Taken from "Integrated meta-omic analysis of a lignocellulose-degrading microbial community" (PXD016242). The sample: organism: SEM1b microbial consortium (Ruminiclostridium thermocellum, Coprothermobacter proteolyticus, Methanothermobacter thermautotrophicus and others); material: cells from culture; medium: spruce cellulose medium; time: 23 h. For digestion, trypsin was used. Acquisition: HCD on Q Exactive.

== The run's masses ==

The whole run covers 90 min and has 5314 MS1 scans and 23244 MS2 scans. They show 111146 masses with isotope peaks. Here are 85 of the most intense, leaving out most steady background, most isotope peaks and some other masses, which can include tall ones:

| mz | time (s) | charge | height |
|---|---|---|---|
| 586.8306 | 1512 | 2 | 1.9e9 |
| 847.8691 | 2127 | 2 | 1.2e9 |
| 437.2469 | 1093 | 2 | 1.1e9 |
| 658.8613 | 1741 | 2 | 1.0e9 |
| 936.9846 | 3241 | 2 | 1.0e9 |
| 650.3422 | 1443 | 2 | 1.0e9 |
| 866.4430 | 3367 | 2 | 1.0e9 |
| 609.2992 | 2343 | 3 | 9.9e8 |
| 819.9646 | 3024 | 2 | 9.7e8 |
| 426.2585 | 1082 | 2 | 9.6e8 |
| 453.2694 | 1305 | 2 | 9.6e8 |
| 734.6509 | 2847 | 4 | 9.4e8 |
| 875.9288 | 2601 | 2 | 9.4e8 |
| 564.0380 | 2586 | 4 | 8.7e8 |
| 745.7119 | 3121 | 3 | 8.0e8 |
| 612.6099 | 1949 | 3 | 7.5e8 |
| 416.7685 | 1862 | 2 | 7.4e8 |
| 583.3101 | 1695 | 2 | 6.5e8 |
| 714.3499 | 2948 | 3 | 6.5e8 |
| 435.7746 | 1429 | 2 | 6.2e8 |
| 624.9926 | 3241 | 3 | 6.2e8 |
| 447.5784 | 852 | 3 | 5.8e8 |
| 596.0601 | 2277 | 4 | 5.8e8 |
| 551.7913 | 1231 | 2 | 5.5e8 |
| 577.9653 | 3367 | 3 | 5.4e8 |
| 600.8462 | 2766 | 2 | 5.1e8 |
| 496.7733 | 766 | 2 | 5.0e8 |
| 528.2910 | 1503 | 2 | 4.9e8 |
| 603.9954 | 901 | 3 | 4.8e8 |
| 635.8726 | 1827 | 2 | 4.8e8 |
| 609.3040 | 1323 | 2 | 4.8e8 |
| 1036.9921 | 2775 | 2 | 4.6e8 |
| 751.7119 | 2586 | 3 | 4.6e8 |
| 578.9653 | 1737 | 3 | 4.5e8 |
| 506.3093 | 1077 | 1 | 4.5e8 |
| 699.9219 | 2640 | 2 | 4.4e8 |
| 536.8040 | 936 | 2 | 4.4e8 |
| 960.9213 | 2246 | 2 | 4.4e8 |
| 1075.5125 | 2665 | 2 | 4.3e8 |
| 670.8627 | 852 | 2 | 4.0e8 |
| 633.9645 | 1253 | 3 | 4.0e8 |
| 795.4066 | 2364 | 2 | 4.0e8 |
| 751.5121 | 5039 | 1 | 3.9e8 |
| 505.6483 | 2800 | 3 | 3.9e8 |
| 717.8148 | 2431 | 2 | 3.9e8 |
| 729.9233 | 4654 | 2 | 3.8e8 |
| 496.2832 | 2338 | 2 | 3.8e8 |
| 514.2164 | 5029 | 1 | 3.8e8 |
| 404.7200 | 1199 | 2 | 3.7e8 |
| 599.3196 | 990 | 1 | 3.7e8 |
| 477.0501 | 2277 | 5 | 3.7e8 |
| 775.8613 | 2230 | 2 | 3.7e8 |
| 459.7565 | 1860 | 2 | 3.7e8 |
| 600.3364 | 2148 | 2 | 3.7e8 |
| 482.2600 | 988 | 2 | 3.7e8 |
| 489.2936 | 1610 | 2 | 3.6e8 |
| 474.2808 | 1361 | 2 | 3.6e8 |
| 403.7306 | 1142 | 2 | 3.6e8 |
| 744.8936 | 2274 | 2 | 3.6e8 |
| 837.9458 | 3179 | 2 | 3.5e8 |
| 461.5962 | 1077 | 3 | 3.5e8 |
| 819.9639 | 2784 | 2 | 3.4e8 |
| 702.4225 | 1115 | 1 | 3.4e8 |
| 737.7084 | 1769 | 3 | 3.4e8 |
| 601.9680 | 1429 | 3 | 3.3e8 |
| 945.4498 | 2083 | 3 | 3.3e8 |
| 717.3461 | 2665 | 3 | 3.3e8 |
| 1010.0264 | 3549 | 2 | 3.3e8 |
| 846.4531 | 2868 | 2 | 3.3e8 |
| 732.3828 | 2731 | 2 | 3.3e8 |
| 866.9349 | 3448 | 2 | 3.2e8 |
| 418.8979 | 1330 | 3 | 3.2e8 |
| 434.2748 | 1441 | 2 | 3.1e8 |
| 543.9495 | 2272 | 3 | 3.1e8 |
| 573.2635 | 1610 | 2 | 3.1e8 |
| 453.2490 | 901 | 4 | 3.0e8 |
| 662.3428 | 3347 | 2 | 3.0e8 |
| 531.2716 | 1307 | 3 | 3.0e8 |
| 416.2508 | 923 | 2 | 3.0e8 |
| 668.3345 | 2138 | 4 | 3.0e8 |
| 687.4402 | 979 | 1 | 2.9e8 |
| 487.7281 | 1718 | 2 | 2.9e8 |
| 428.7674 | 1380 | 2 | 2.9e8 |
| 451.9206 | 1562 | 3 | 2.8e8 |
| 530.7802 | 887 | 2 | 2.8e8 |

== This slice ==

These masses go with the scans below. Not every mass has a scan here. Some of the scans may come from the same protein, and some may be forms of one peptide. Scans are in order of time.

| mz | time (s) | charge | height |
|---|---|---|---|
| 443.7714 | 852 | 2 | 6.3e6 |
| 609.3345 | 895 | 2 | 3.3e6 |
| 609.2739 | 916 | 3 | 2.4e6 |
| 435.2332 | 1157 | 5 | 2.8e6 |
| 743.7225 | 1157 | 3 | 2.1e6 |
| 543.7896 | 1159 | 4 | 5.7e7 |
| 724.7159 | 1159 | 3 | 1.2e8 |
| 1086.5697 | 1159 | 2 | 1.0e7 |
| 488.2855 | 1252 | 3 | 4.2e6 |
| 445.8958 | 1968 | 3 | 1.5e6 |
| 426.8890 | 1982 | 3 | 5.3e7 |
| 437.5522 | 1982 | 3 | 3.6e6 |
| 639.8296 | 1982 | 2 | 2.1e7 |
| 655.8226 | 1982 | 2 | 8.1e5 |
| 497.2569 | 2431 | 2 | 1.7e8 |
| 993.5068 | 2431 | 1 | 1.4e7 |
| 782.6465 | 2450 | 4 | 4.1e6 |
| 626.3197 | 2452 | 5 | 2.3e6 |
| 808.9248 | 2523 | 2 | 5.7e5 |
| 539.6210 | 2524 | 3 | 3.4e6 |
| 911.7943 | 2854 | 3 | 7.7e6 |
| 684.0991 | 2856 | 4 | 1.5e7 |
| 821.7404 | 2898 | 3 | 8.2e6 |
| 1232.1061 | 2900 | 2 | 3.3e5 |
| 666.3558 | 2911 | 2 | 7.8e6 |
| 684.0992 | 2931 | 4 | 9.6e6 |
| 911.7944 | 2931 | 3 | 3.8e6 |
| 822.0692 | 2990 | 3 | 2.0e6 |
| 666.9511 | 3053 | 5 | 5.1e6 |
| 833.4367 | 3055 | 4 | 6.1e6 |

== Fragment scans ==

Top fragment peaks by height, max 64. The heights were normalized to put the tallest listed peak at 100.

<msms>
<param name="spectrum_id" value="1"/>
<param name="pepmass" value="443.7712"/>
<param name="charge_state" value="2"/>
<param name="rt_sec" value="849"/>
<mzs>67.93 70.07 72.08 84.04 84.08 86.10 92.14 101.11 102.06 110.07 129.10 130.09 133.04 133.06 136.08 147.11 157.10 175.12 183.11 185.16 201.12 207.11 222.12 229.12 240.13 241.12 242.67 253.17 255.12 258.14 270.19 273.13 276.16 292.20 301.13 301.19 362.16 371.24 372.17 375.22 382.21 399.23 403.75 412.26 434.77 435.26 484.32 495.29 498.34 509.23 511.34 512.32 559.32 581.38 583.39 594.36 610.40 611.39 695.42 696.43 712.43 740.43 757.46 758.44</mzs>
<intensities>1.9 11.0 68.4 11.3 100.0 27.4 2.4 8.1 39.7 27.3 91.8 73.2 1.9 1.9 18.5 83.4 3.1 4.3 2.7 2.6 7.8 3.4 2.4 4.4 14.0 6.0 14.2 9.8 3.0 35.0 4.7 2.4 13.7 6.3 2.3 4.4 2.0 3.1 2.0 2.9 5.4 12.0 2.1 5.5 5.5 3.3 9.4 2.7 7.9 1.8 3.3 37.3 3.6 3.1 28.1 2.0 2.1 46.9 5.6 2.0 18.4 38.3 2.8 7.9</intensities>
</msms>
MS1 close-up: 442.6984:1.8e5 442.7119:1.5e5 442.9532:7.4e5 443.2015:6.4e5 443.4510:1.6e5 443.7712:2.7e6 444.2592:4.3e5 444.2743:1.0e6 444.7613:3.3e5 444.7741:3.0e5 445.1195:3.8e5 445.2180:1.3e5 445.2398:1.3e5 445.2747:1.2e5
Matched peaks:
- y_1 +K, 147.11
- y_2 +E, 276.16
- y_3 +V, 375.22
- b_2 +LR, 270.19
- b_3 +E, 399.23
- b_4 +I, 512.32
- b_5 +V, 611.39
- b_6 +E, 740.43
- y_1-H2O, 129.10
- y_1-NH3, 130.09
- y_2-H2O, 258.14
- b_2-NH3, 253.17
- b_3-NH3, 382.21
- b_4-NH3, 495.29
- b_5-NH3, 594.36
- a_3, 371.24
- a_4, 484.32
- a_5, 583.39
- a_6, 712.43
- precursor-H2O 2+, 434.77
- precursor-NH3 2+, 435.26
- int. VE-CO, 201.12
- int. VE, 229.12
- imm(V), 72.08
- imm(E-H2O), 84.04
- imm(K-NH3), 84.08
- imm(L/I), 86.10
- imm(K), 101.11
- imm(E), 102.06
Peptide matches: {"LREIVEK": "80%"}
Source protein: Fe-S oxidoreductase (COPRO5265_1239, B5Y9U8, Coprothermobacter proteolyticus), if the peptide is right

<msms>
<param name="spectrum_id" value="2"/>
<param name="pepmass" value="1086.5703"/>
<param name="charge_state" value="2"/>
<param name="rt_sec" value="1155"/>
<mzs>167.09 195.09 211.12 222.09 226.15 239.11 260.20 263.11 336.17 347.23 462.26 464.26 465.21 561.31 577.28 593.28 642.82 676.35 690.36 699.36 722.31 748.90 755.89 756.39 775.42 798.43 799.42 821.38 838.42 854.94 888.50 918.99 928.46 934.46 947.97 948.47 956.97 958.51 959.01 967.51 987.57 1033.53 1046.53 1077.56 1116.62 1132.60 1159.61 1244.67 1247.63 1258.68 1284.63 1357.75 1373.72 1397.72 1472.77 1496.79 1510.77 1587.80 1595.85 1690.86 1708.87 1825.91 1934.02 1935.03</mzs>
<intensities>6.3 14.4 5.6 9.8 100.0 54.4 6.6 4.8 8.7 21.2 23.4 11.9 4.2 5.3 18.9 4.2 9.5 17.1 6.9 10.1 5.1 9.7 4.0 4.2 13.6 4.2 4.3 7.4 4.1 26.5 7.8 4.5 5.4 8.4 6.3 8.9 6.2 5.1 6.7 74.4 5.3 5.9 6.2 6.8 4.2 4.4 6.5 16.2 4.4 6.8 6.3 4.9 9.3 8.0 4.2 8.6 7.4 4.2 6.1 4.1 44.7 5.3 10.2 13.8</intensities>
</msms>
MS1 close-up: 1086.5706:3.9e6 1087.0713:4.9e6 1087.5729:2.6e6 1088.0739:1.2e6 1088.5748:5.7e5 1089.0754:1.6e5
Matched peaks:
- y_2 +IK, 260.20
- y_3 +S, 347.23
- y_4 +D, 462.26
- y_5 +D, 577.28
- y_6 +V, 676.35
- y_7 +V, 775.42
- y_8 +I, 888.50
- y_9 +V, 987.57
- y_10 +E, 1116.62
- y_12 +GA, 1244.67
- y_13 +E, 1373.72
- y_14 +H, 1510.77
- y_14 2+, 755.89
- y_16 +PT, 1708.87
- y_16 2+, 854.94
- y_17 2+ +K, 918.99
- y_18 +P, 1934.02
- y_18 2+, 967.51
- b_2 +TH, 239.11
- b_3 +P, 336.17
- b_4 +K, 464.26
- b_5 +P, 561.31
- b_7 +TH, 799.42
- b_8 +E, 928.46
- b_11 2+ +GAE, 593.28
- b_12 +V, 1284.63
- b_12 2+, 642.82
- b_13 +I, 1397.72
- b_13 2+, 699.36
- b_14 +V, 1496.79
- b_14 2+, 748.90
- b_15 +V, 1595.85
- b_15 2+, 798.43
- b_17 +DD, 1825.91
- b_18 2+ +S, 956.97
- y_16-H2O, 1690.86
- y_18-H2O 2+, 958.51
- b_13-H2O 2+, 690.36
- b_18-H2O 2+, 947.97
- b_18-NH3 2+, 948.47
- a_2, 211.12
- precursor-H2O 2+, 1077.56
- int. PK, 226.15
- int. PTHE, 465.21
- y_14 2+ iso1, 756.39
- y_18-H2O 2+ iso1, 959.01
- y_18 iso1, 1935.03
Peptide matches: {"THPKPTHEGAEVIVVDDSIK": "99%"}
Source protein: Fe-S oxidoreductase (COPRO5265_1239, B5Y9U8, Coprothermobacter proteolyticus)

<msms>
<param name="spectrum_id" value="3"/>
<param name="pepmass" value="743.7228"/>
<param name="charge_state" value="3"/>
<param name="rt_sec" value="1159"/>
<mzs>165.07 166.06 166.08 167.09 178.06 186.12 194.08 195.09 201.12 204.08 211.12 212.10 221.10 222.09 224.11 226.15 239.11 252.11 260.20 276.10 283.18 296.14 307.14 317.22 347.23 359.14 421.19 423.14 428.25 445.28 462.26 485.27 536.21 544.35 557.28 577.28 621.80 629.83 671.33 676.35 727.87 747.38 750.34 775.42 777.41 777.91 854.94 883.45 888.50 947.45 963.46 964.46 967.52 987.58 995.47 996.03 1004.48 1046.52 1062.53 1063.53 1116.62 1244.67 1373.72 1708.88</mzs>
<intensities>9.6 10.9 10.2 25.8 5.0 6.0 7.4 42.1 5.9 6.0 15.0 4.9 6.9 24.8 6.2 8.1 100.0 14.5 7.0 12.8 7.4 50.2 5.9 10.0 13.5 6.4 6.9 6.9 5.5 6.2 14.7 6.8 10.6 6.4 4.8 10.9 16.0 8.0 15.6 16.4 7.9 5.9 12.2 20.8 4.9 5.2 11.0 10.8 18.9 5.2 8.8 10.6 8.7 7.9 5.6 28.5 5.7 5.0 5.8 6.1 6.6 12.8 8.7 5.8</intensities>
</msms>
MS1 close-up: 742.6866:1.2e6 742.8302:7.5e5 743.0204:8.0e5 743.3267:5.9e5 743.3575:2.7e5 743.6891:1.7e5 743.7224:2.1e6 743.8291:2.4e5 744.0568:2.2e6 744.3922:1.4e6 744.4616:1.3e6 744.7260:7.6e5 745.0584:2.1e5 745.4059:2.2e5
Compared with scan 2, the neutral mass is about 57.02 Da heavier. Recurring here: that scan's y_6, y_7, y_8, y_10, y_12, y_13, y_16 and y_16 2+. Moved by the same mass, divided by the ion's charge: scan 2's b_11 2+ to 621.80, b_12 2+ to 671.33, b_13 2+ to 727.87, b_14 2+ to 777.41, y_18 2+ to 996.03.
Matched peaks:
- y_2 +IK, 260.20
- y_3 +S, 347.23
- y_4 +D, 462.26
- y_5 +D, 577.28
- y_6 +V, 676.35
- y_7 +V, 775.42
- y_8 +I, 888.50
- y_10 +EV, 1116.62
- y_12 +GA, 1244.67
- y_13 +E, 1373.72
- y_16 +PTH, 1708.88
- y_16 2+, 854.94
- y_18 2+ +PK[Carbamidomethyl], 996.03
- b_2 +TH, 239.11
- b_10 2+, 557.28
- b_11 2+ +E, 621.80
- b_12 2+ +V, 671.33
- b_13 2+ +I, 727.87
- b_14 2+ +V, 777.41
- y_14-NH3 2+, 747.38
- b_2-H2O, 221.10
- a_2, 211.12
- int. SI, 201.12
- int. PK[Carbamidomethyl], 283.18
- b_14 2+ iso1, 777.91
Peptide matches: {"THPK[Carbamidomethyl]PTHEGAEVIVVDDSIK": "60%", "THPKPTH[Carbamidomethyl]EGAEVIVVDDSIK": "10%"}
Source protein: Fe-S oxidoreductase (COPRO5265_1239, B5Y9U8, Coprothermobacter proteolyticus), if the peptide is right

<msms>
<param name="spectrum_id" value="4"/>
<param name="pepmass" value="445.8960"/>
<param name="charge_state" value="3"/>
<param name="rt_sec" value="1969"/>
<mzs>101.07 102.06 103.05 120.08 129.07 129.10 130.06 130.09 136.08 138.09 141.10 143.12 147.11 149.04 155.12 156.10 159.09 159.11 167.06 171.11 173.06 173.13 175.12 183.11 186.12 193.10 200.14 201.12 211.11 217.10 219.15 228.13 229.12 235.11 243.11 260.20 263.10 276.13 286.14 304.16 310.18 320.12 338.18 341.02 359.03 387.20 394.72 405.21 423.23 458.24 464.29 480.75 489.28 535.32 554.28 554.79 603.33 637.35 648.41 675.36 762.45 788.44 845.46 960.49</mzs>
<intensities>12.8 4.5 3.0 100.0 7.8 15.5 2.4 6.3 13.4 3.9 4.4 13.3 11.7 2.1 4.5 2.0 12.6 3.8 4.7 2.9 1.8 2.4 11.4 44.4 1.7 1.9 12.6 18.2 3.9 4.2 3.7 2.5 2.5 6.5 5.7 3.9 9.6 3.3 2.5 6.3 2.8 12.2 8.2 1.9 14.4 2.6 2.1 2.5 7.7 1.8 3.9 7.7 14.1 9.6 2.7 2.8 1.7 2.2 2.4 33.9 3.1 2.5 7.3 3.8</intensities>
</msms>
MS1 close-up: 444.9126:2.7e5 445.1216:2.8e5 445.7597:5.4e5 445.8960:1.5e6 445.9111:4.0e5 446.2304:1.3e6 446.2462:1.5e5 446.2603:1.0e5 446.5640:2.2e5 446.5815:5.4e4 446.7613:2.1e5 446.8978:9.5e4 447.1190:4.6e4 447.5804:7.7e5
Matched peaks:
- y_1 +R, 175.12
- y_2 +E, 304.16
- y_3 +K[Carbamidomethyl], 489.28
- y_4 +W, 675.36
- y_4 2+, 338.18
- y_5 +I, 788.44
- y_5 2+, 394.72
- y_6 +G, 845.46
- y_6 2+, 423.23
- y_7 +D, 960.49
- y_7 2+, 480.75
- y_8 2+ +F, 554.28
- b_2 +EV, 229.12
- b_2-H2O, 211.11
- a_1, 102.06
- a_2, 201.12
- int. GI-CO, 143.12
- int. GI, 171.11
- int. DG, 173.06
- int. FD-CO, 235.11
- int. FD, 263.10
- int. DGI, 286.14
- int. FDG, 320.12
- imm(F), 120.08
- imm(W), 159.09
Peptide matches: {"EVFDGIWK[Carbamidomethyl]ER": "90%"}
Source protein: Fe-S oxidoreductase (COPRO5265_1239, B5Y9U8, Coprothermobacter proteolyticus)

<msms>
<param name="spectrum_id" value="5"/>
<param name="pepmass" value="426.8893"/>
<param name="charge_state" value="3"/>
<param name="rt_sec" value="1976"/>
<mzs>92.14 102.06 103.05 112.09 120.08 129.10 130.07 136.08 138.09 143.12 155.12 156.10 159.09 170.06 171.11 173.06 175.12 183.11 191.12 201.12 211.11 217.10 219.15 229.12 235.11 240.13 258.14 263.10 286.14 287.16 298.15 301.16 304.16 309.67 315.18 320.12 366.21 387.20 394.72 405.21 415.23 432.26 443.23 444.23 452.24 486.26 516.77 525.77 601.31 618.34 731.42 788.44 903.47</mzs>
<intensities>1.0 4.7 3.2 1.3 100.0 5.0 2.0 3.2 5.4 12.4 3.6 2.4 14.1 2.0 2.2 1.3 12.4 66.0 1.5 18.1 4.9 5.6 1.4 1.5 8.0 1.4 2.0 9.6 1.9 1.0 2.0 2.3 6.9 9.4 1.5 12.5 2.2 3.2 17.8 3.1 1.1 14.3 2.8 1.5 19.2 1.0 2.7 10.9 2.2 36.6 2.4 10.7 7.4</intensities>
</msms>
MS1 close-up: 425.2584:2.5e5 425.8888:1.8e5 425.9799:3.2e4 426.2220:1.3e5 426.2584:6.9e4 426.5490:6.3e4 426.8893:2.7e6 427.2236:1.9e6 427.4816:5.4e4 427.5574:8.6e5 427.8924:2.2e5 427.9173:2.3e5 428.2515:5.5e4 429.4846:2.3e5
Compared with scan 4, this peptide measures about 57.02 Da lighter. Recurring here: scan 4's b_2, y_1 and y_2. Moved by the same mass, divided by the ion's charge: scan 4's y_3 to 432.26, y_4 to 618.34, y_4 2+ to 309.67, y_5 to 731.42, y_5 2+ to 366.21.
Matched peaks:
- y_1 +R, 175.12
- y_2 +E, 304.16
- y_3 +K, 432.26
- y_4 +W, 618.34
- y_4 2+, 309.67
- y_5 +I, 731.42
- y_5 2+, 366.21
- y_6 +G, 788.44
- y_6 2+, 394.72
- y_7 +D, 903.47
- y_7 2+, 452.24
- y_8 2+ +F, 525.77
- b_2 +EV, 229.12
- y_3-NH3, 415.23
- y_4-NH3, 601.31
- y_4-NH3 2+, 301.16
- y_7-H2O 2+, 443.23
- y_8-H2O 2+, 516.77
- b_2-H2O, 211.11
- a_1, 102.06
- a_2, 201.12
- int. GI-CO, 143.12
- int. GI, 171.11
- int. DG, 173.06
- int. FD-CO, 235.11
- int. KE-H2O, 240.13
- int. KE, 258.14
- int. FD, 263.10
- int. DGI, 286.14
- int. WK, 315.18
- int. FDG, 320.12
- int. WKE, 444.23
- imm(R-NH3), 112.09
- imm(F), 120.08
- imm(W), 159.09
Peptide matches: {"EVFDGIWKER": "99%"}
Source protein: Fe-S oxidoreductase (COPRO5265_1239, B5Y9U8, Coprothermobacter proteolyticus)

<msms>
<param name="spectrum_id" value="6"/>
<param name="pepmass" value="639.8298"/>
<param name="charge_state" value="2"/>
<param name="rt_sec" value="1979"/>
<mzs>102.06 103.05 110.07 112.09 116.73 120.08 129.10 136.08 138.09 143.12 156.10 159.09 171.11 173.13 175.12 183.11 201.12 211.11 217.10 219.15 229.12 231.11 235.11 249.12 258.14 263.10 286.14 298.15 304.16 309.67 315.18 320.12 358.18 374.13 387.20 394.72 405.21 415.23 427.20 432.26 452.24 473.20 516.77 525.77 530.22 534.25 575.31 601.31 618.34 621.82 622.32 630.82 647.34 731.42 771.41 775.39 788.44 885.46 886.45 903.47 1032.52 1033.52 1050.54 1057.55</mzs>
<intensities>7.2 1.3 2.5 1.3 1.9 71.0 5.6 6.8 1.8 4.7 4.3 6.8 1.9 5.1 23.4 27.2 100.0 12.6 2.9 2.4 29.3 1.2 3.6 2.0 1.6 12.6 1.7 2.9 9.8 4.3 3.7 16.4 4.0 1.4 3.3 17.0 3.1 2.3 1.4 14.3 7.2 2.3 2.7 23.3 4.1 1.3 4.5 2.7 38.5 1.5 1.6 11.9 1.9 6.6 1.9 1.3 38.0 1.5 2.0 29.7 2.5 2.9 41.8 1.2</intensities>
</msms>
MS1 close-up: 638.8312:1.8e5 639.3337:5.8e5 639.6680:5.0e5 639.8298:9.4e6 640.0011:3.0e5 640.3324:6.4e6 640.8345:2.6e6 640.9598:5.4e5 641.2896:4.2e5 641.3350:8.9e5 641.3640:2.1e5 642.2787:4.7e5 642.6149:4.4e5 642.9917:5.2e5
The same neutral mass as scan 5, at another charge and at about the same time. Shared peaks include that scan's y_3, y_4, y_5, y_6, y_6 2+, y_7, y_7 2+ and y_8 2+.
Matched peaks:
- y_1 +R, 175.12
- y_2 +E, 304.16
- y_3 +K, 432.26
- y_4 +W, 618.34
- y_5 +I, 731.42
- y_6 +G, 788.44
- y_6 2+, 394.72
- y_7 +D, 903.47
- y_7 2+, 452.24
- y_8 +F, 1050.54
- y_8 2+, 525.77
- y_9 2+ +V, 575.31
- b_2 +EV, 229.12
- y_3-NH3, 415.23
- y_4-NH3, 601.31
- y_6-NH3, 771.41
- y_7-H2O, 885.46
- y_7-NH3, 886.45
- y_8-H2O, 1032.52
- y_8-NH3, 1033.52
- y_8-H2O 2+, 516.77
- b_2-H2O, 211.11
- b_3-H2O, 358.18
- b_4-H2O, 473.20
- b_5-H2O, 530.22
- a_1, 102.06
- a_2, 201.12
- precursor-H2O 2+, 630.82
- int. GI-CO, 143.12
- int. GI, 171.11
- int. FD-CO, 235.11
- int. KE, 258.14
- int. FD, 263.10
- int. DGI, 286.14
- int. WK, 315.18
- int. FDG, 320.12
- imm(R-NH3), 112.09
- imm(F), 120.08
- imm(W), 159.09
Peptide matches: {"EVFDGIWKER": "99%"}
Source protein: Fe-S oxidoreductase (COPRO5265_1239, B5Y9U8, Coprothermobacter proteolyticus)

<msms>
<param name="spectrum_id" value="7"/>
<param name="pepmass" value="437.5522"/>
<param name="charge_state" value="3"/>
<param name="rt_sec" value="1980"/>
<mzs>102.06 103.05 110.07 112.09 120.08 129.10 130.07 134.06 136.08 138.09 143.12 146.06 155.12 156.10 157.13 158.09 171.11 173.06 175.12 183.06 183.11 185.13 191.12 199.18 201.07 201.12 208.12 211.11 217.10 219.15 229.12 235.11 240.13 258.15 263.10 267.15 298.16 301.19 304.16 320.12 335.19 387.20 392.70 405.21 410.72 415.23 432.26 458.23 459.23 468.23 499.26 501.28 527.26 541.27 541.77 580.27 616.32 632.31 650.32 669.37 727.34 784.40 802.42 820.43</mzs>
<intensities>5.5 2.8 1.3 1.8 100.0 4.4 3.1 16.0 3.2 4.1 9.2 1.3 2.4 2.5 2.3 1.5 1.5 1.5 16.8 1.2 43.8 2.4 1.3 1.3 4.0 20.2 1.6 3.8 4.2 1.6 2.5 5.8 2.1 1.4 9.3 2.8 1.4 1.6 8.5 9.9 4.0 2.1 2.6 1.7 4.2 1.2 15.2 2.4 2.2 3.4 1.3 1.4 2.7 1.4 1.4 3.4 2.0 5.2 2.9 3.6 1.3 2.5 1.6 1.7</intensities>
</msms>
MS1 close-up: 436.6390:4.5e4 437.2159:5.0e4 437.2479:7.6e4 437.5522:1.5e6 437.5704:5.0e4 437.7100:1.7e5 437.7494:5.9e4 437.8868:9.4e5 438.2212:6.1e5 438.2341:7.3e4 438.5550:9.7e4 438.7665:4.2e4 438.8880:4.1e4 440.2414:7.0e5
Relative to scan 4, the neutral mass is about 25.03 Da lighter. The peaks in common include that scan's b_2, y_1 and y_2. Moved by the same mass, divided by the ion's charge: scan 4's y_4 to 650.32, y_6 to 820.43, y_6 2+ to 410.72, y_7 2+ to 468.23, y_8 2+ to 541.77.
Matched peaks:
- y_1 +R, 175.12
- y_2 +E, 304.16
- y_3 +K, 432.26
- y_4 +W[Dioxidation], 650.32
- y_6 +GI, 820.43
- y_6 2+, 410.72
- y_7 2+ +D, 468.23
- y_8 2+ +F, 541.77
- b_2 +EV, 229.12
- y_1-NH3, 158.09
- y_3-NH3, 415.23
- y_3-NH3 2+, 208.12
- y_4-H2O, 632.31
- y_6-H2O, 802.42
- y_7-H2O 2+, 459.23
- b_2-H2O, 211.11
- a_1, 102.06
- a_2, 201.12
- int. GI-CO, 143.12
- int. GI, 171.11
- int. DG, 173.06
- int. FD-CO, 235.11
- int. KE-H2O, 240.13
- int. KE, 258.15
- int. FD, 263.10
- int. FDG, 320.12
- imm(R-NH3), 112.09
- imm(F), 120.08
Peptide matches: {"EVFDGIW[Dioxidation]KER": "90%"}
Source protein: Fe-S oxidoreductase (COPRO5265_1239, B5Y9U8, Coprothermobacter proteolyticus)

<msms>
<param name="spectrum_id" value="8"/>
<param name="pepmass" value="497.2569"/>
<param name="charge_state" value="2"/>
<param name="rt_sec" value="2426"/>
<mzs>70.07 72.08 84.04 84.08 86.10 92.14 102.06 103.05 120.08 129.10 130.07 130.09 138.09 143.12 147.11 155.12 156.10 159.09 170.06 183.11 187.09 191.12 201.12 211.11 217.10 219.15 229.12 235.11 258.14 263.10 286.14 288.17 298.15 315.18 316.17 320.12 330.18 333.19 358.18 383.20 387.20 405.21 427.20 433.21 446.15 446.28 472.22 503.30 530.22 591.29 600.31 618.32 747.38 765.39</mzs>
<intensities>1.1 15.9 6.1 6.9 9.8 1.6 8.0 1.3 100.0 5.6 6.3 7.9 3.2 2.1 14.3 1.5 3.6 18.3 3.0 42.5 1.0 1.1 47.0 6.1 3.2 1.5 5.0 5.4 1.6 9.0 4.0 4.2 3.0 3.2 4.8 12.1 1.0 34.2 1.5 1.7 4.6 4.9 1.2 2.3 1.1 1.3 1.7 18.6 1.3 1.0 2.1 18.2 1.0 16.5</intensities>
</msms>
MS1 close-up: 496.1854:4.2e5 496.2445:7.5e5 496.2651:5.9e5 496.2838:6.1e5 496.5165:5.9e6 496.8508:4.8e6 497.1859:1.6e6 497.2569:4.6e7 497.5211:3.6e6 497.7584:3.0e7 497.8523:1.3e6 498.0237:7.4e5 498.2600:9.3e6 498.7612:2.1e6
Against scan 6, this peptide measures about 285.15 Da lighter. Recurring here: that scan's b_2. Shifted by that mass: that scan's y_3 to 147.11 (y_1 here), y_4 to 333.19 (y_2 here), y_5 to 446.28 (y_3 here), y_6 to 503.30 (y_4 here), y_7 to 618.32 (y_5 here).
Matched peaks:
- y_1 +K, 147.11
- y_2 +W, 333.19
- y_3 +I, 446.28
- y_4 +G, 503.30
- y_5 +D, 618.32
- y_6 +F, 765.39
- y_6 2+, 383.20
- b_2 +EV, 229.12
- y_1-H2O, 129.10
- y_1-NH3, 130.09
- y_2-H2O, 315.18
- y_2-NH3, 316.17
- y_5-H2O, 600.31
- y_6-H2O, 747.38
- b_2-H2O, 211.11
- b_3-H2O, 358.18
- b_5-H2O, 530.22
- a_1, 102.06
- a_2, 201.12
- int. FD-CO, 235.11
- int. FD, 263.10
- int. DGI, 286.14
- int. FDG, 320.12
- int. FDGI, 433.21
- int. DGIW, 472.22
- imm(V), 72.08
- imm(E-H2O), 84.04
- imm(K-NH3), 84.08
- imm(L/I), 86.10
- imm(F), 120.08
- imm(W), 159.09
Peptide matches: {"EVFDGIWK": "99%"}
Source protein: Fe-S oxidoreductase (COPRO5265_1239, B5Y9U8, Coprothermobacter proteolyticus)

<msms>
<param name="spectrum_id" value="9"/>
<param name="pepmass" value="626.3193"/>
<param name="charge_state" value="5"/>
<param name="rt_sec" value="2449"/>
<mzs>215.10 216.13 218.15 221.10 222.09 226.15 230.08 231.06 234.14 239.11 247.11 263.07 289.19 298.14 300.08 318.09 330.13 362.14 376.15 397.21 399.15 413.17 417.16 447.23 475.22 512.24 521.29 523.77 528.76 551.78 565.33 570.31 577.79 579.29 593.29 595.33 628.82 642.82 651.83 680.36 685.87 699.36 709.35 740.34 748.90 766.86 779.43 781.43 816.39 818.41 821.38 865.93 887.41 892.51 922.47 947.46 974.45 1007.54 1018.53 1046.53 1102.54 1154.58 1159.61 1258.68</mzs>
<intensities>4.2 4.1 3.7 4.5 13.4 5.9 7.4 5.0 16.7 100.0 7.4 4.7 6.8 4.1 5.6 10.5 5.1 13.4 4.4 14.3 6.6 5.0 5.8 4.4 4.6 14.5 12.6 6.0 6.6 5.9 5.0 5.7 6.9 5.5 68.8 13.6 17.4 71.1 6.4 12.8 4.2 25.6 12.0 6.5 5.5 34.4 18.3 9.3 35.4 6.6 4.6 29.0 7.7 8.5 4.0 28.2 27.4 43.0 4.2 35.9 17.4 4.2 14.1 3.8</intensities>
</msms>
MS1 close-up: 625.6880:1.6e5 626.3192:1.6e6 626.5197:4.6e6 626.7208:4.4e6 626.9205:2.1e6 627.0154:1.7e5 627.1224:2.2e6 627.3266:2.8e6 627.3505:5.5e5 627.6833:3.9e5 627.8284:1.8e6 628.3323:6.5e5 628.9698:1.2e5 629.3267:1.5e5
Relative to scan 2, this peptide measures about 955.43 Da heavier. Shared peaks include scan 2's b_2, b_11 2+, b_12 2+, b_13 2+ and b_14 2+.
Matched peaks:
- y_2 +SK, 234.14
- y_3 +Y, 397.21
- y_4 +D, 512.24
- y_6 +LD, 740.34
- y_7 +F, 887.41
- y_8 +S, 974.45
- y_9 +K, 1102.54
- y_9 2+, 551.78
- y_11 2+ +SI, 651.83
- y_12 2+ +D, 709.35
- y_13 2+ +D, 766.86
- y_14 2+ +V, 816.39
- y_15 2+ +V, 865.93
- y_16 2+ +I, 922.47
- b_2 +TH, 239.11
- b_10 2+, 528.76
- b_11 2+ +E, 593.29
- b_12 2+ +V, 642.82
- b_13 2+ +I, 699.36
- b_14 2+ +V, 748.90
- y_2-H2O, 216.13
- b_2-H2O, 221.10
- int. VD, 215.10
- int. PK, 226.15
- int. DD, 231.06
- int. DDS-H2O, 300.08
- int. DDS, 318.09
- int. VDD, 330.13
- int. VDDS, 417.16
Peptide matches: {"THPKPTHEGAEVIVVDDSIKSFLDDYSK": "99%"}
Source protein: Fe-S oxidoreductase (COPRO5265_1239, B5Y9U8, Coprothermobacter proteolyticus)

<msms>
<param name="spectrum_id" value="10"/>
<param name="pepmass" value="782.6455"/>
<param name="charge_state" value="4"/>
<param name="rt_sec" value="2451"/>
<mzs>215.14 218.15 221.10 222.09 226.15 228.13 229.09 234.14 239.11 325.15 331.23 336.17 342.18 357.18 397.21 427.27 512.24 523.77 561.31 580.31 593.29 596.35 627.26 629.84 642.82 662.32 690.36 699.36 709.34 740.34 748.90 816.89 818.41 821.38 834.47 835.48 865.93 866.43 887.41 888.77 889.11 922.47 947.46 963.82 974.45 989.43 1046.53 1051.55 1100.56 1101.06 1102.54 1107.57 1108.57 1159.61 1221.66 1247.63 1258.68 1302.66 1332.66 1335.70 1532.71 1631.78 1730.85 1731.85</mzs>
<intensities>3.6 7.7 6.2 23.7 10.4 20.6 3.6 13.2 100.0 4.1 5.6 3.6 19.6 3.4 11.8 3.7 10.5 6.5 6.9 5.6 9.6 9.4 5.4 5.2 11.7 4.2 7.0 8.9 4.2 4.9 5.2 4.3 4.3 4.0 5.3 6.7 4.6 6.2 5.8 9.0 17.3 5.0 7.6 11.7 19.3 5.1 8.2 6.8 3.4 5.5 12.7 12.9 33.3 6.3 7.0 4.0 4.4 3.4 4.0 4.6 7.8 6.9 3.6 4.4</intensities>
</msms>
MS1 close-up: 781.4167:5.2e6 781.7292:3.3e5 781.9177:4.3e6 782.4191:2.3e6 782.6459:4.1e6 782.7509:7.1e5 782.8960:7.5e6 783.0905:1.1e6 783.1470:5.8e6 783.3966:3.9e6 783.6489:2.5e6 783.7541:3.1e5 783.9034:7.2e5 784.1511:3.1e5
Same neutral mass as scan 9, in a different charge state and at about the same time. The peaks in common include scan 9's y_4, y_6, y_7, y_8, y_9, y_12 2+, y_15 2+ and y_16 2+.
Matched peaks:
- y_2 +SK, 234.14
- y_3 +Y, 397.21
- y_4 +D, 512.24
- y_5 +D, 627.26
- y_6 +L, 740.34
- y_7 +F, 887.41
- y_8 +S, 974.45
- y_9 +K, 1102.54
- y_11 +SI, 1302.66
- y_12 2+ +D, 709.34
- y_13 +D, 1532.71
- y_14 +V, 1631.78
- y_15 +V, 1730.85
- y_15 2+, 865.93
- y_16 2+ +I, 922.47
- y_20 2+, 1100.56
- y_24 2+, 1332.66
- y_24 3+, 888.77
- y_26 3+ +PK, 963.82
- b_2 +TH, 239.11
- b_3 +P, 336.17
- b_5 +KP, 561.31
- b_11 2+, 593.29
- b_12 2+ +V, 642.82
- b_13 2+ +I, 699.36
- b_14 2+ +V, 748.90
- b_2-H2O, 221.10
- b_13-H2O 2+, 690.36
- int. PK, 226.15
- int. GAEV, 357.18
- y_15 2+ iso1, 866.43
- y_24 3+ iso1, 889.11
- y_20 2+ iso1, 1101.06
- y_15 iso1, 1731.85
Peptide matches: {"THPKPTHEGAEVIVVDDSIKSFLDDYSK": "99%"}
Source protein: Fe-S oxidoreductase (COPRO5265_1239, B5Y9U8, Coprothermobacter proteolyticus)

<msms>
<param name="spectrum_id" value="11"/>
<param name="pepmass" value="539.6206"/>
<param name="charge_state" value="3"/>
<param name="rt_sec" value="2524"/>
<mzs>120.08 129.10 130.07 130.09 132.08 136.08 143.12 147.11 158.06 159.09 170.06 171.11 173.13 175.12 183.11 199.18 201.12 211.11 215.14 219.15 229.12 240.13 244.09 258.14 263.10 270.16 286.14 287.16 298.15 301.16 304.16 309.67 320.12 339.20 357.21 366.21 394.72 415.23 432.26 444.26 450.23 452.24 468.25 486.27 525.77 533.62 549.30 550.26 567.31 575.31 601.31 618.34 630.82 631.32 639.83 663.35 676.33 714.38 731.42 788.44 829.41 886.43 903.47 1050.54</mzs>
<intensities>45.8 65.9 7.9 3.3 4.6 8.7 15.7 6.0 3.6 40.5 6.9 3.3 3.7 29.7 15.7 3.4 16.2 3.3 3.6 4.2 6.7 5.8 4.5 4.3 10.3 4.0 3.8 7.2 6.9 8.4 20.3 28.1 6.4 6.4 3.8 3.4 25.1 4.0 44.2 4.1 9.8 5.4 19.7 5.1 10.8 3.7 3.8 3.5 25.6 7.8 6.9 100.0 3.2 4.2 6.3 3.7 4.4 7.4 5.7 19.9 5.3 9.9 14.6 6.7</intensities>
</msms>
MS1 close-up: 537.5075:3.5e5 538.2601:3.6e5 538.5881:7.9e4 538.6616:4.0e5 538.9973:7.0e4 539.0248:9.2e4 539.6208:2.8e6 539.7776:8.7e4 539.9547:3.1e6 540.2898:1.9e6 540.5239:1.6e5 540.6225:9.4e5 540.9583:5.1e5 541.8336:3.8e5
Compared with scan 5, this peptide measures about 338.19 Da heavier. The peaks in common include scan 5's y_4 2+, y_5, y_5 2+, y_6, y_6 2+, y_7, y_7 2+ and y_8 2+. Moved by the same mass: scan 5's b_2 to 567.31 (b_5 here).
Matched peaks:
- y_1 +R, 175.12
- y_2 +E, 304.16
- y_3 +K, 432.26
- y_4 +W, 618.34
- y_4 2+, 309.67
- y_5 +I, 731.42
- y_5 2+, 366.21
- y_6 +G, 788.44
- y_6 2+, 394.72
- y_7 +D, 903.47
- y_7 2+, 452.24
- y_8 +F, 1050.54
- y_8 2+, 525.77
- y_9 2+ +V, 575.31
- y_10 2+ +E, 639.83
- b_2 +[Gln->pyro-Glu]-QV, 211.11
- b_3 +K, 339.20
- b_4 +E, 468.25
- b_5 +V, 567.31
- b_6 +F, 714.38
- b_7 +D, 829.41
- b_8 +G, 886.43
- y_3-NH3, 415.23
- y_4-NH3, 601.31
- y_4-NH3 2+, 301.16
- y_10-H2O 2+, 630.82
- b_4-H2O, 450.23
- b_5-H2O, 549.30
- a_2, 183.11
- precursor-H2O 3+, 533.62
- int. GI-CO, 143.12
- int. GI, 171.11
- int. EV-CO, 201.12
- int. EV, 229.12
- int. KE-H2O, 240.13
- int. KE, 258.14
- int. FD, 263.10
- int. DGI, 286.14
- int. FDG, 320.12
- int. VKE, 357.21
- imm(F), 120.08
- imm(W), 159.09
- y_10-H2O 2+ iso1, 631.32
Peptide matches: {"[Gln->pyro-Glu]-QVKEVFDGIWKER": "99%"}
Source protein: Fe-S oxidoreductase (COPRO5265_1239, B5Y9U8, Coprothermobacter proteolyticus)

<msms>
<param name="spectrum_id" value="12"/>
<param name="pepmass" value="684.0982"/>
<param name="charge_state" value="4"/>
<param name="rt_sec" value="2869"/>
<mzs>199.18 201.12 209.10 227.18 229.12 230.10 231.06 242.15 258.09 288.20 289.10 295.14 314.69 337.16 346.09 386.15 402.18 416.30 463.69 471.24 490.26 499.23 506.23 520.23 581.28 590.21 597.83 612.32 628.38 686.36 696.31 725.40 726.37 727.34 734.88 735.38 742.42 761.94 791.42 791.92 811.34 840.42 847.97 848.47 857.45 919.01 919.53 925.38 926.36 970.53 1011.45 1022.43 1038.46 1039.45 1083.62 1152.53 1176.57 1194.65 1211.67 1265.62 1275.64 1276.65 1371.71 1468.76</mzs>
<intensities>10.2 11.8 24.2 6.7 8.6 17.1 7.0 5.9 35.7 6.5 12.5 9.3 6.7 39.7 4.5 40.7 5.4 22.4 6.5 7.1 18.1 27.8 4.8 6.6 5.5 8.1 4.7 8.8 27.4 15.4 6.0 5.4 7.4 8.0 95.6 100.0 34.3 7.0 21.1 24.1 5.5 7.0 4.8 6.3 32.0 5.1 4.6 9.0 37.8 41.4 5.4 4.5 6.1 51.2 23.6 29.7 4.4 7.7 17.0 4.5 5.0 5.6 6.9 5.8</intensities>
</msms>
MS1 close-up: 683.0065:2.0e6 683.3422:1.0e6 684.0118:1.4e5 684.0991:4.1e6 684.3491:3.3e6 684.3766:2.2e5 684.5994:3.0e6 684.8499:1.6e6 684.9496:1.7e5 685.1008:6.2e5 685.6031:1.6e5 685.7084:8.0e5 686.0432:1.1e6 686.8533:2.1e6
Matched peaks:
- y_2 +LR, 288.20
- y_3 +K, 416.30
- y_5 +PD, 628.38
- y_5 2+, 314.69
- y_6 +N, 742.42
- y_7 +D, 857.45
- y_8 +I, 970.53
- y_9 +I, 1083.62
- y_10 +Q, 1211.67
- y_11 +C[Carbamidomethyl], 1371.71
- y_11 2+, 686.36
- y_12 +P, 1468.76
- y_12 2+, 734.88
- y_12 3+, 490.26
- y_13 2+ +L, 791.42
- y_14 2+ +L, 847.97
- b_2 +AH, 209.10
- b_3 +Q, 337.16
- b_5 +PF, 581.28
- b_6 +D, 696.31
- b_7 +D, 811.34
- b_8 +N[Deamidated], 926.36
- b_8 2+, 463.69
- b_9 +L, 1039.45
- b_9 2+, 520.23
- b_10 +L, 1152.53
- b_11 +L, 1265.62
- y_6-NH3, 725.40
- y_7-NH3, 840.42
- y_10-NH3, 1194.65
- y_10-NH3 2+, 597.83
- y_12-NH3 2+, 726.37
- a_9, 1011.45
- int. LL-CO, 199.18
- int. N[Deamidated]L-CO, 201.12
- int. LL, 227.18
- int. N[Deamidated]L, 229.12
- int. PC[Carbamidomethyl]-CO, 230.10
- int. DD, 231.06
- int. QI, 242.15
- int. PC[Carbamidomethyl], 258.09
- int. C[Carbamidomethyl]Q, 289.10
- int. DDN[Deamidated], 346.09
- int. PC[Carbamidomethyl]Q, 386.15
- int. C[Carbamidomethyl]QI, 402.18
- int. LPC[Carbamidomethyl]Q, 499.23
- int. PFDDN[Deamidated], 590.21
- int. PC[Carbamidomethyl]QII, 612.32
- int. PC[Carbamidomethyl]QIID, 727.34
- y_12 2+ iso1, 735.38
- y_13 2+ iso1, 791.92
- y_14 2+ iso1, 848.47
Peptide matches: {"AHQPFDDN[Deamidated]LLLPC[Carbamidomethyl]QIIDNPDKLR": "99%"}
Source protein: Fe-S oxidoreductase (COPRO5265_1239, B5Y9U8, Coprothermobacter proteolyticus)

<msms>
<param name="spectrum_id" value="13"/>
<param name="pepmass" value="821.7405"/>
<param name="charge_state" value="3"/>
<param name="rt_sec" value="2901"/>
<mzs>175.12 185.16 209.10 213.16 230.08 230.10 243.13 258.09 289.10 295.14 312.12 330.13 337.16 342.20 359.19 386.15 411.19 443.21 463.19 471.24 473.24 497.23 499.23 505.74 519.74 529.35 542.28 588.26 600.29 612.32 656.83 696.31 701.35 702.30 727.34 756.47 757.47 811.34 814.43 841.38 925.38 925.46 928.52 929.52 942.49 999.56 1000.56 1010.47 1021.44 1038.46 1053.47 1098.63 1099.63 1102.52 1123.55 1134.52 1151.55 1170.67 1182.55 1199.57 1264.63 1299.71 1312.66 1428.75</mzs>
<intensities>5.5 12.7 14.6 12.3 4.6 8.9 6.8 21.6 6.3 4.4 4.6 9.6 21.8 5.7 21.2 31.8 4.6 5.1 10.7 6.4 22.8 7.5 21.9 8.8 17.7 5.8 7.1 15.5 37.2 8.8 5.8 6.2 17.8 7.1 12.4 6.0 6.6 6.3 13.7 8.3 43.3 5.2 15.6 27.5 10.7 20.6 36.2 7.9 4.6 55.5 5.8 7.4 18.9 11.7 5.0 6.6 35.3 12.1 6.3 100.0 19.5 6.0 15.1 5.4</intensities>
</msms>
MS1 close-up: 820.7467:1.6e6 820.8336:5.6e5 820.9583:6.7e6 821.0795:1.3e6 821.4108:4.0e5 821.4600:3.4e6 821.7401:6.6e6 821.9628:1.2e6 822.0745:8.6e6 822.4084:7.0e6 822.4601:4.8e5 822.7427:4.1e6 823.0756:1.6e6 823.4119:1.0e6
Compared with scan 12, this peptide measures about 270.16 Da lighter. Recurring here: scan 12's b_2, b_3, b_6 and b_7.
Matched peaks:
- y_3 +PDK, 359.19
- y_4 +N, 473.24
- y_5 +D, 588.26
- y_6 +I, 701.35
- y_7 +I, 814.43
- y_8 +Q, 942.49
- y_9 +C[Carbamidomethyl], 1102.52
- y_10 +P, 1199.57
- y_10 2+, 600.29
- y_11 +L, 1312.66
- y_11 2+, 656.83
- b_2 +AH, 209.10
- b_3 +Q, 337.16
- b_6 +PFD, 696.31
- b_7 +D, 811.34
- b_8 +N, 925.38
- b_8 2+, 463.19
- b_9 +L, 1038.46
- b_9 2+, 519.74
- b_10 +L, 1151.55
- b_11 +L, 1264.63
- y_8-NH3, 925.46
- y_10-NH3, 1182.55
- b_9-NH3, 1021.44
- b_10-NH3, 1134.52
- a_9, 1010.47
- a_10, 1123.55
- int. DN, 230.08
- int. PC[Carbamidomethyl]-CO, 230.10
- int. PC[Carbamidomethyl], 258.09
- int. C[Carbamidomethyl]Q, 289.10
- int. IID, 342.20
- int. PC[Carbamidomethyl]Q, 386.15
- int. LPC[Carbamidomethyl]Q, 499.23
- int. PC[Carbamidomethyl]QII, 612.32
- int. PC[Carbamidomethyl]QIID, 727.34
Peptide matches: {"AHQPFDDNLLLPC[Carbamidomethyl]QIIDNPDK": "99%"}
Source protein: Fe-S oxidoreductase (COPRO5265_1239, B5Y9U8, Coprothermobacter proteolyticus)

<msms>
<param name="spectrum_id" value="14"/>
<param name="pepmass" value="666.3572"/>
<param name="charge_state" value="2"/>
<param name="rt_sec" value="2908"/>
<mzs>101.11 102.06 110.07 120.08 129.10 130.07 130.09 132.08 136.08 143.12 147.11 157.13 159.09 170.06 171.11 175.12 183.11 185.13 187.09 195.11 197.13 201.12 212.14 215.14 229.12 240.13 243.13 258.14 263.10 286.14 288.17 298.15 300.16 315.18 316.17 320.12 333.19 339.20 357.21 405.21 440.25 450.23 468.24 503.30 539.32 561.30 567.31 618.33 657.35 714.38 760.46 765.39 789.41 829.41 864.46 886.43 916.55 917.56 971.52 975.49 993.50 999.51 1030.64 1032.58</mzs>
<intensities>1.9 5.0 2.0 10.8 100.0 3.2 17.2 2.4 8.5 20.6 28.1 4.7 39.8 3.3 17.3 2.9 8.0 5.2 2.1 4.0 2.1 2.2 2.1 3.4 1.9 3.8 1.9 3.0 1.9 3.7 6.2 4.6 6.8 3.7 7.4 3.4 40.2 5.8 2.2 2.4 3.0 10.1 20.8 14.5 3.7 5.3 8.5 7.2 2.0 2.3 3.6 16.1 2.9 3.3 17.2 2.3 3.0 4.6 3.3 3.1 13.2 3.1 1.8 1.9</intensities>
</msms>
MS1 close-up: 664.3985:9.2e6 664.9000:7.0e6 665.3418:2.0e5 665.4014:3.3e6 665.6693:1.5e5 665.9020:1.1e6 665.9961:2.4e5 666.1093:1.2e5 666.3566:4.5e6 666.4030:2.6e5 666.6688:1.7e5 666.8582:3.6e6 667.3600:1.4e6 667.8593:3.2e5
Relative to scan 11, this peptide measures about 285.14 Da lighter. The peaks in common include that scan's b_3, b_4, b_5, b_6, b_7 and b_8. Moved by the same mass: scan 11's y_3 to 147.11 (y_1 here), y_4 to 333.19 (y_2 here), y_6 to 503.30 (y_4 here), y_7 to 618.33 (y_5 here), y_8 to 765.39 (y_6 here).
Matched peaks:
- y_1 +K, 147.11
- y_2 +W, 333.19
- y_4 +GI, 503.30
- y_5 +D, 618.33
- y_6 +F, 765.39
- y_7 +V, 864.46
- y_8 +E, 993.50
- y_9 2+ +K, 561.30
- b_3 +[Gln->pyro-Glu]-QVK, 339.20
- b_4 +E, 468.24
- b_5 +V, 567.31
- b_6 +F, 714.38
- b_7 +D, 829.41
- b_8 +G, 886.43
- b_9 +I, 999.51
- y_1-H2O, 129.10
- y_1-NH3, 130.09
- y_2-H2O, 315.18
- y_2-NH3, 316.17
- y_8-H2O, 975.49
- b_4-H2O, 450.23
- a_2, 183.11
- a_4, 440.25
- a_5, 539.32
- a_9, 971.52
- precursor-H2O 2+, 657.35
- int. GI-CO, 143.12
- int. GI, 171.11
- int. EV-CO, 201.12
- int. EV, 229.12
- int. KE-H2O, 240.13
- int. KE, 258.14
- int. FD, 263.10
- int. DGI, 286.14
- int. FDG, 320.12
- int. VKE, 357.21
- imm(K), 101.11
- imm(E), 102.06
- imm(F), 120.08
- imm(W), 159.09
Peptide matches: {"[Gln->pyro-Glu]-QVKEVFDGIWK": "99%"}
Source protein: Fe-S oxidoreductase (COPRO5265_1239, B5Y9U8, Coprothermobacter proteolyticus)

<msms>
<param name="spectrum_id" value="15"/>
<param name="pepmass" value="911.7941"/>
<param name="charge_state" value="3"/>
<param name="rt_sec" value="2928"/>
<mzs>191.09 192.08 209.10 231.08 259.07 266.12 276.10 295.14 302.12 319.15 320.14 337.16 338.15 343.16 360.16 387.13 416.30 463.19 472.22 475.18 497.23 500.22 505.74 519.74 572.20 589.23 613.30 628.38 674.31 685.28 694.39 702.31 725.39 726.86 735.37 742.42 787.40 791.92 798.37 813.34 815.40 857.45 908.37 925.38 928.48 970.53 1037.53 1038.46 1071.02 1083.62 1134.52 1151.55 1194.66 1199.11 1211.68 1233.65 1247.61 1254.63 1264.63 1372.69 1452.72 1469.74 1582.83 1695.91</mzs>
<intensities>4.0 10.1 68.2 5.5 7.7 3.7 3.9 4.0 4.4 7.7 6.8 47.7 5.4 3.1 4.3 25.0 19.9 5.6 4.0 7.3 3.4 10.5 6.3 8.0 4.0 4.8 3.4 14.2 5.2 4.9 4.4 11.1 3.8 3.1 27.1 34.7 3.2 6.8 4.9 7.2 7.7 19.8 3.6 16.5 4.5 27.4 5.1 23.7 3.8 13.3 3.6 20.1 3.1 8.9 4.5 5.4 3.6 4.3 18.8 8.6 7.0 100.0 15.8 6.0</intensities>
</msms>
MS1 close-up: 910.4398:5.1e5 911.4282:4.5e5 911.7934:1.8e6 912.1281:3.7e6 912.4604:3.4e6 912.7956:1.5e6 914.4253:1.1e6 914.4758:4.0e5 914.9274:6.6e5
The same neutral mass as scan 12, in a different charge state. A modification may sit on another residue here, which would move the fragments between the two sites. Recurring here: that scan's b_2, b_3, y_3, y_5, y_6, y_7, y_8 and y_9.
Matched peaks:
- y_3 +KLR, 416.30
- y_5 +PD, 628.38
- y_6 +N, 742.42
- y_7 +D, 857.45
- y_8 +I, 970.53
- y_9 +I, 1083.62
- y_11 +C[Carbamidomethyl]Q[Deamidated], 1372.69
- y_12 +P, 1469.74
- y_12 2+, 735.37
- y_13 +L, 1582.83
- y_13 2+, 791.92
- y_14 +L, 1695.91
- y_20 2+, 1199.11
- b_2 +AH, 209.10
- b_3 +Q, 337.16
- b_8, 925.38
- b_8 2+, 463.19
- b_9 +L, 1038.46
- b_9 2+, 519.74
- b_10 +L, 1151.55
- b_11 +L, 1264.63
- y_6-NH3, 725.39
- y_10-H2O, 1194.66
- y_12-NH3, 1452.72
- y_12-NH3 2+, 726.86
- y_21-NH3 2+, 1254.63
- b_2-H2O, 191.09
- b_3-H2O, 319.15
- b_3-NH3, 320.14
- b_10-NH3, 1134.52
- b_11-NH3, 1247.61
- int. HQ, 266.12
- int. DNL, 343.16
- int. PFD, 360.16
- int. PC[Carbamidomethyl]Q[Deamidated], 387.13
- int. PFDD, 475.18
- int. LPC[Carbamidomethyl]Q[Deamidated], 500.22
- int. PFDDN, 589.23
- int. PC[Carbamidomethyl]Q[Deamidated]II, 613.30
- int. PFDDNL, 702.31
Peptide matches: {"AHQPFDDNLLLPC[Carbamidomethyl]Q[Deamidated]IIDNPDKLR": "95%"}
Source protein: Fe-S oxidoreductase (COPRO5265_1239, B5Y9U8, Coprothermobacter proteolyticus)

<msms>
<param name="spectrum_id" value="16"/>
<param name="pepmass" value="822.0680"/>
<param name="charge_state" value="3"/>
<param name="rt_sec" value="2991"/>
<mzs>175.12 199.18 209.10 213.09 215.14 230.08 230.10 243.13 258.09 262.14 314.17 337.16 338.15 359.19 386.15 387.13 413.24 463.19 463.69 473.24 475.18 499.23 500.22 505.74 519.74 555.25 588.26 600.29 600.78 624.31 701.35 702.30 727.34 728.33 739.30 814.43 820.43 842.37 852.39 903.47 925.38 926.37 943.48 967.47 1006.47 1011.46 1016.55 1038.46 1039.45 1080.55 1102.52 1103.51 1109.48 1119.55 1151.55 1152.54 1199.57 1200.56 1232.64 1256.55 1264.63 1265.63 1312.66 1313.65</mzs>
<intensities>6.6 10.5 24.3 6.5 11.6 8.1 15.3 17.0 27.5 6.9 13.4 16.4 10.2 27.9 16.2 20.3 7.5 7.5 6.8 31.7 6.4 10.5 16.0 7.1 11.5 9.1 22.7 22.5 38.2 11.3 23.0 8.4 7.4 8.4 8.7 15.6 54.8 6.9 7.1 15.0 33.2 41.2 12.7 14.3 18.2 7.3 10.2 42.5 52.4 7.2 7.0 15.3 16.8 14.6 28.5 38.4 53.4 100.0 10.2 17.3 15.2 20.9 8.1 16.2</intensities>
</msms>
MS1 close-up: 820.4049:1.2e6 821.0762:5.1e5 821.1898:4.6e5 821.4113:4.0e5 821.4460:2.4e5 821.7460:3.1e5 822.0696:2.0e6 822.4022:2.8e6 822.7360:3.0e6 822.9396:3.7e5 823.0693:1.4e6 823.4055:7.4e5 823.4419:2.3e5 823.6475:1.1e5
Against scan 13, this peptide measures about 0.98 Da heavier. Recurring here: that scan's b_9 2+, b_10, b_11, y_3, y_4, y_5, y_6 and y_7. Moved by the same mass, divided by the ion's charge: scan 13's y_8 to 943.48, y_9 to 1103.51, y_10 to 1200.56, y_10 2+ to 600.78, y_11 to 1313.65.
Matched peaks:
- y_2 +DK, 262.14
- y_3 +P, 359.19
- y_4 +N, 473.24
- y_5 +D, 588.26
- y_6 +I, 701.35
- y_7 +I, 814.43
- y_8 +Q[Deamidated], 943.48
- y_9 +C[Carbamidomethyl], 1103.51
- y_10 +P, 1200.56
- y_10 2+, 600.78
- y_11 +L, 1313.65
- b_2 +AH, 209.10
- b_3 +Q, 337.16
- b_8, 925.38
- b_8 2+, 463.19
- b_9 +L, 1038.46
- b_9 2+, 519.74
- b_10 +L, 1151.55
- b_11 +L, 1264.63
- y_19-H2O 2+, 1119.55
- b_11-NH3 2+, 624.31
- int. PD, 213.09
- int. Q[Deamidated]I-CO, 215.14
- int. DN, 230.08
- int. PC[Carbamidomethyl]-CO, 230.10
- int. Q[Deamidated]I, 243.13
- int. PC[Carbamidomethyl], 258.09
- int. PC[Carbamidomethyl]Q[Deamidated], 387.13
- int. PFDD, 475.18
- int. LPC[Carbamidomethyl]Q[Deamidated], 500.22
- int. PC[Carbamidomethyl]Q[Deamidated]IID, 728.33
- b_10 iso1, 1152.54
- b_11 iso1, 1265.63
Peptide matches: {"AHQPFDDNLLLPC[Carbamidomethyl]Q[Deamidated]IIDNPDK": "98%"}
Source protein: Fe-S oxidoreductase (COPRO5265_1239, B5Y9U8, Coprothermobacter proteolyticus)

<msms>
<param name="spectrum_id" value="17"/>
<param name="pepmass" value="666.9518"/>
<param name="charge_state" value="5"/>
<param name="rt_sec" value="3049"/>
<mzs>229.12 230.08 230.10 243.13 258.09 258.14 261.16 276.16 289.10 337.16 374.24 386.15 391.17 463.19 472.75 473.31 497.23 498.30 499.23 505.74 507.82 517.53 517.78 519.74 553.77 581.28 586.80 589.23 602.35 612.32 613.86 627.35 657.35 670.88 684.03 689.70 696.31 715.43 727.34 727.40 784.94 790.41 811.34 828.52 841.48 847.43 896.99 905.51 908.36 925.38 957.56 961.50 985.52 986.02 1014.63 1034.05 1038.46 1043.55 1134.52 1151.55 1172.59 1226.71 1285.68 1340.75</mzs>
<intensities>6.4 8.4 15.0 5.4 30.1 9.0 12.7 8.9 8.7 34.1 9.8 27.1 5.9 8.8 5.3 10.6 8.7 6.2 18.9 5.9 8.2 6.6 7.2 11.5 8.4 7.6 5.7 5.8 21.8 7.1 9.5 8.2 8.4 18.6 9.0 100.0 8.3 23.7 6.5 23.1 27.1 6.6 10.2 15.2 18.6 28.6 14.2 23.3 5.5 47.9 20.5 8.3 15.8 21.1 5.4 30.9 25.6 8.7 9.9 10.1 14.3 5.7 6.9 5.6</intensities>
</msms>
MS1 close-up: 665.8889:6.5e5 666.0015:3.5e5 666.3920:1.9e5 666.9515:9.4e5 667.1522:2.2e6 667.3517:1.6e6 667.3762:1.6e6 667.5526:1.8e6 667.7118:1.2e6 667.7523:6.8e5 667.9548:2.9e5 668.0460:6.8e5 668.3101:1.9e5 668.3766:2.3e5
Relative to scan 13, this peptide measures about 867.52 Da heavier. The peaks in common include scan 13's b_3, b_6, b_7, b_8, b_8 2+, b_9, b_9 2+ and b_10. Shifted by that mass, divided by the ion's charge: that scan's y_3 to 1226.71 (y_10 here), y_4 to 1340.75 (y_11 here), y_10 2+ to 1034.05 (y_17 2+ here).
Matched peaks:
- y_2 +EK, 276.16
- y_8, 1014.63
- y_8 2+, 507.82
- y_10 +PD, 1226.71
- y_10 2+, 613.86
- y_11 +N, 1340.75
- y_11 2+, 670.88
- y_13 2+ +ID, 784.94
- y_14 2+ +I, 841.48
- y_15 2+ +Q, 905.51
- y_16 2+ +C[Carbamidomethyl], 985.52
- y_16 3+, 657.35
- y_17 2+ +P, 1034.05
- y_17 3+, 689.70
- y_18 3+ +L, 727.40
- b_3 +AHQ, 337.16
- b_5 +PF, 581.28
- b_6 +D, 696.31
- b_7 +D, 811.34
- b_8 +N, 925.38
- b_8 2+, 463.19
- b_9 +L, 1038.46
- b_9 2+, 519.74
- b_10 +L, 1151.55
- y_2-H2O, 258.14
- y_15-NH3 2+, 896.99
- b_8-NH3, 908.36
- b_10-NH3, 1134.52
- int. ID, 229.12
- int. DN, 230.08
- int. PC[Carbamidomethyl]-CO, 230.10
- int. EI, 243.13
- int. PC[Carbamidomethyl], 258.09
- int. C[Carbamidomethyl]Q, 289.10
- int. PC[Carbamidomethyl]Q, 386.15
- int. LPC[Carbamidomethyl]Q, 499.23
- int. PFDDN, 589.23
- int. PC[Carbamidomethyl]QII, 612.32
- int. PC[Carbamidomethyl]QIID, 727.34
- y_16 2+ iso1, 986.02
Peptide matches: {"AHQPFDDNLLLPC[Carbamidomethyl]QIIDNPDKLREIVEK": "99%"}
Source protein: Fe-S oxidoreductase (COPRO5265_1239, B5Y9U8, Coprothermobacter proteolyticus)
Looks chimeric with: KVNGVEYGPVELIEVLNK (3+), giving y_2 261.16, y_3 374.24, y_4 473.31, b_5 498.30, y_5 602.35, b_6 627.35, y_6 715.43, b_7 790.41, y_7 828.52, b_8 847.43, y_8 957.56, b_10 1043.55, b_11 1172.59, b_12 1285.68

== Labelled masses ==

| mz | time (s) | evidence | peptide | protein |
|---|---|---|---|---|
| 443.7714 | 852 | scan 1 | LREIVEK (uncertain) | Fe-S oxidoreductase (B5Y9U8), if the peptide is right |
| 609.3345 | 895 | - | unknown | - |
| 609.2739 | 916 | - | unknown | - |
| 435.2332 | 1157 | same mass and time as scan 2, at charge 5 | THPKPTHEGAEVIVVDDSIK | Fe-S oxidoreductase (B5Y9U8) |
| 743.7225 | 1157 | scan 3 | THPK[Carbamidomethyl]PTHEGAEVIVVDDSIK (uncertain) | Fe-S oxidoreductase (B5Y9U8), if the peptide is right |
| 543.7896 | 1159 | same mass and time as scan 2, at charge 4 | THPKPTHEGAEVIVVDDSIK | Fe-S oxidoreductase (B5Y9U8) |
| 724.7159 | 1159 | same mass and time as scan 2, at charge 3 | THPKPTHEGAEVIVVDDSIK | Fe-S oxidoreductase (B5Y9U8) |
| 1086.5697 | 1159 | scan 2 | THPKPTHEGAEVIVVDDSIK | Fe-S oxidoreductase (B5Y9U8) |
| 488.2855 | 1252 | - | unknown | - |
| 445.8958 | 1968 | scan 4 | EVFDGIWK[Carbamidomethyl]ER | Fe-S oxidoreductase (B5Y9U8) |
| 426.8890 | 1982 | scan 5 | EVFDGIWKER | Fe-S oxidoreductase (B5Y9U8) |
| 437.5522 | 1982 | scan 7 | EVFDGIW[Dioxidation]KER | Fe-S oxidoreductase (B5Y9U8) |
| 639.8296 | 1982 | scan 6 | EVFDGIWKER | Fe-S oxidoreductase (B5Y9U8) |
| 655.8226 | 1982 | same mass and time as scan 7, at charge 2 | EVFDGIW[Dioxidation]KER | Fe-S oxidoreductase (B5Y9U8) |
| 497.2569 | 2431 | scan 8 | EVFDGIWK | Fe-S oxidoreductase (B5Y9U8) |
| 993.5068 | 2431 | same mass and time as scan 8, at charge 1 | EVFDGIWK | Fe-S oxidoreductase (B5Y9U8) |
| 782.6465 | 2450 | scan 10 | THPKPTHEGAEVIVVDDSIKSFLDDYSK | Fe-S oxidoreductase (B5Y9U8) |
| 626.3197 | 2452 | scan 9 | THPKPTHEGAEVIVVDDSIKSFLDDYSK | Fe-S oxidoreductase (B5Y9U8) |
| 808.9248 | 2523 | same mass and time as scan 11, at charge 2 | [Gln->pyro-Glu]-QVKEVFDGIWKER | Fe-S oxidoreductase (B5Y9U8) |
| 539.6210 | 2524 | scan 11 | [Gln->pyro-Glu]-QVKEVFDGIWKER | Fe-S oxidoreductase (B5Y9U8) |
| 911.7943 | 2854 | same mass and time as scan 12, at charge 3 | AHQPFDDN[Deamidated]LLLPC[Carbamidomethyl]QIIDNPDKLR | Fe-S oxidoreductase (B5Y9U8) |
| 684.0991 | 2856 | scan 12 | AHQPFDDN[Deamidated]LLLPC[Carbamidomethyl]QIIDNPDKLR | Fe-S oxidoreductase (B5Y9U8) |
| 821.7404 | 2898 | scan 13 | AHQPFDDNLLLPC[Carbamidomethyl]QIIDNPDK | Fe-S oxidoreductase (B5Y9U8) |
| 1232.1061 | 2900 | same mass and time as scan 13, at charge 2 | AHQPFDDNLLLPC[Carbamidomethyl]QIIDNPDK | Fe-S oxidoreductase (B5Y9U8) |
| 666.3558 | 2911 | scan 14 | [Gln->pyro-Glu]-QVKEVFDGIWK | Fe-S oxidoreductase (B5Y9U8) |
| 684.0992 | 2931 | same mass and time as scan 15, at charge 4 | AHQPFDDNLLLPC[Carbamidomethyl]Q[Deamidated]IIDNPDKLR | Fe-S oxidoreductase (B5Y9U8) |
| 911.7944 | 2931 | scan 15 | AHQPFDDNLLLPC[Carbamidomethyl]Q[Deamidated]IIDNPDKLR | Fe-S oxidoreductase (B5Y9U8) |
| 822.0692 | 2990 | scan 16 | AHQPFDDNLLLPC[Carbamidomethyl]Q[Deamidated]IIDNPDK | Fe-S oxidoreductase (B5Y9U8) |
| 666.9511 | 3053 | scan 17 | AHQPFDDNLLLPC[Carbamidomethyl]QIIDNPDKLREIVEK | Fe-S oxidoreductase (B5Y9U8) |
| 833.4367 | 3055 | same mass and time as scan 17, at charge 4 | AHQPFDDNLLLPC[Carbamidomethyl]QIIDNPDKLREIVEK | Fe-S oxidoreductase (B5Y9U8) |

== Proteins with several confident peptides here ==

- Scans 2, 4, 5, 6, 7, 8, 9, 10, 11, 12, 13, 14, 15, 16 and 17: 9 peptides of Fe-S oxidoreductase (COPRO5265_1239, B5Y9U8, Coprothermobacter proteolyticus). These scans cover residues 376-444 of its 477 residues. Scans 1 and 3 may belong here too.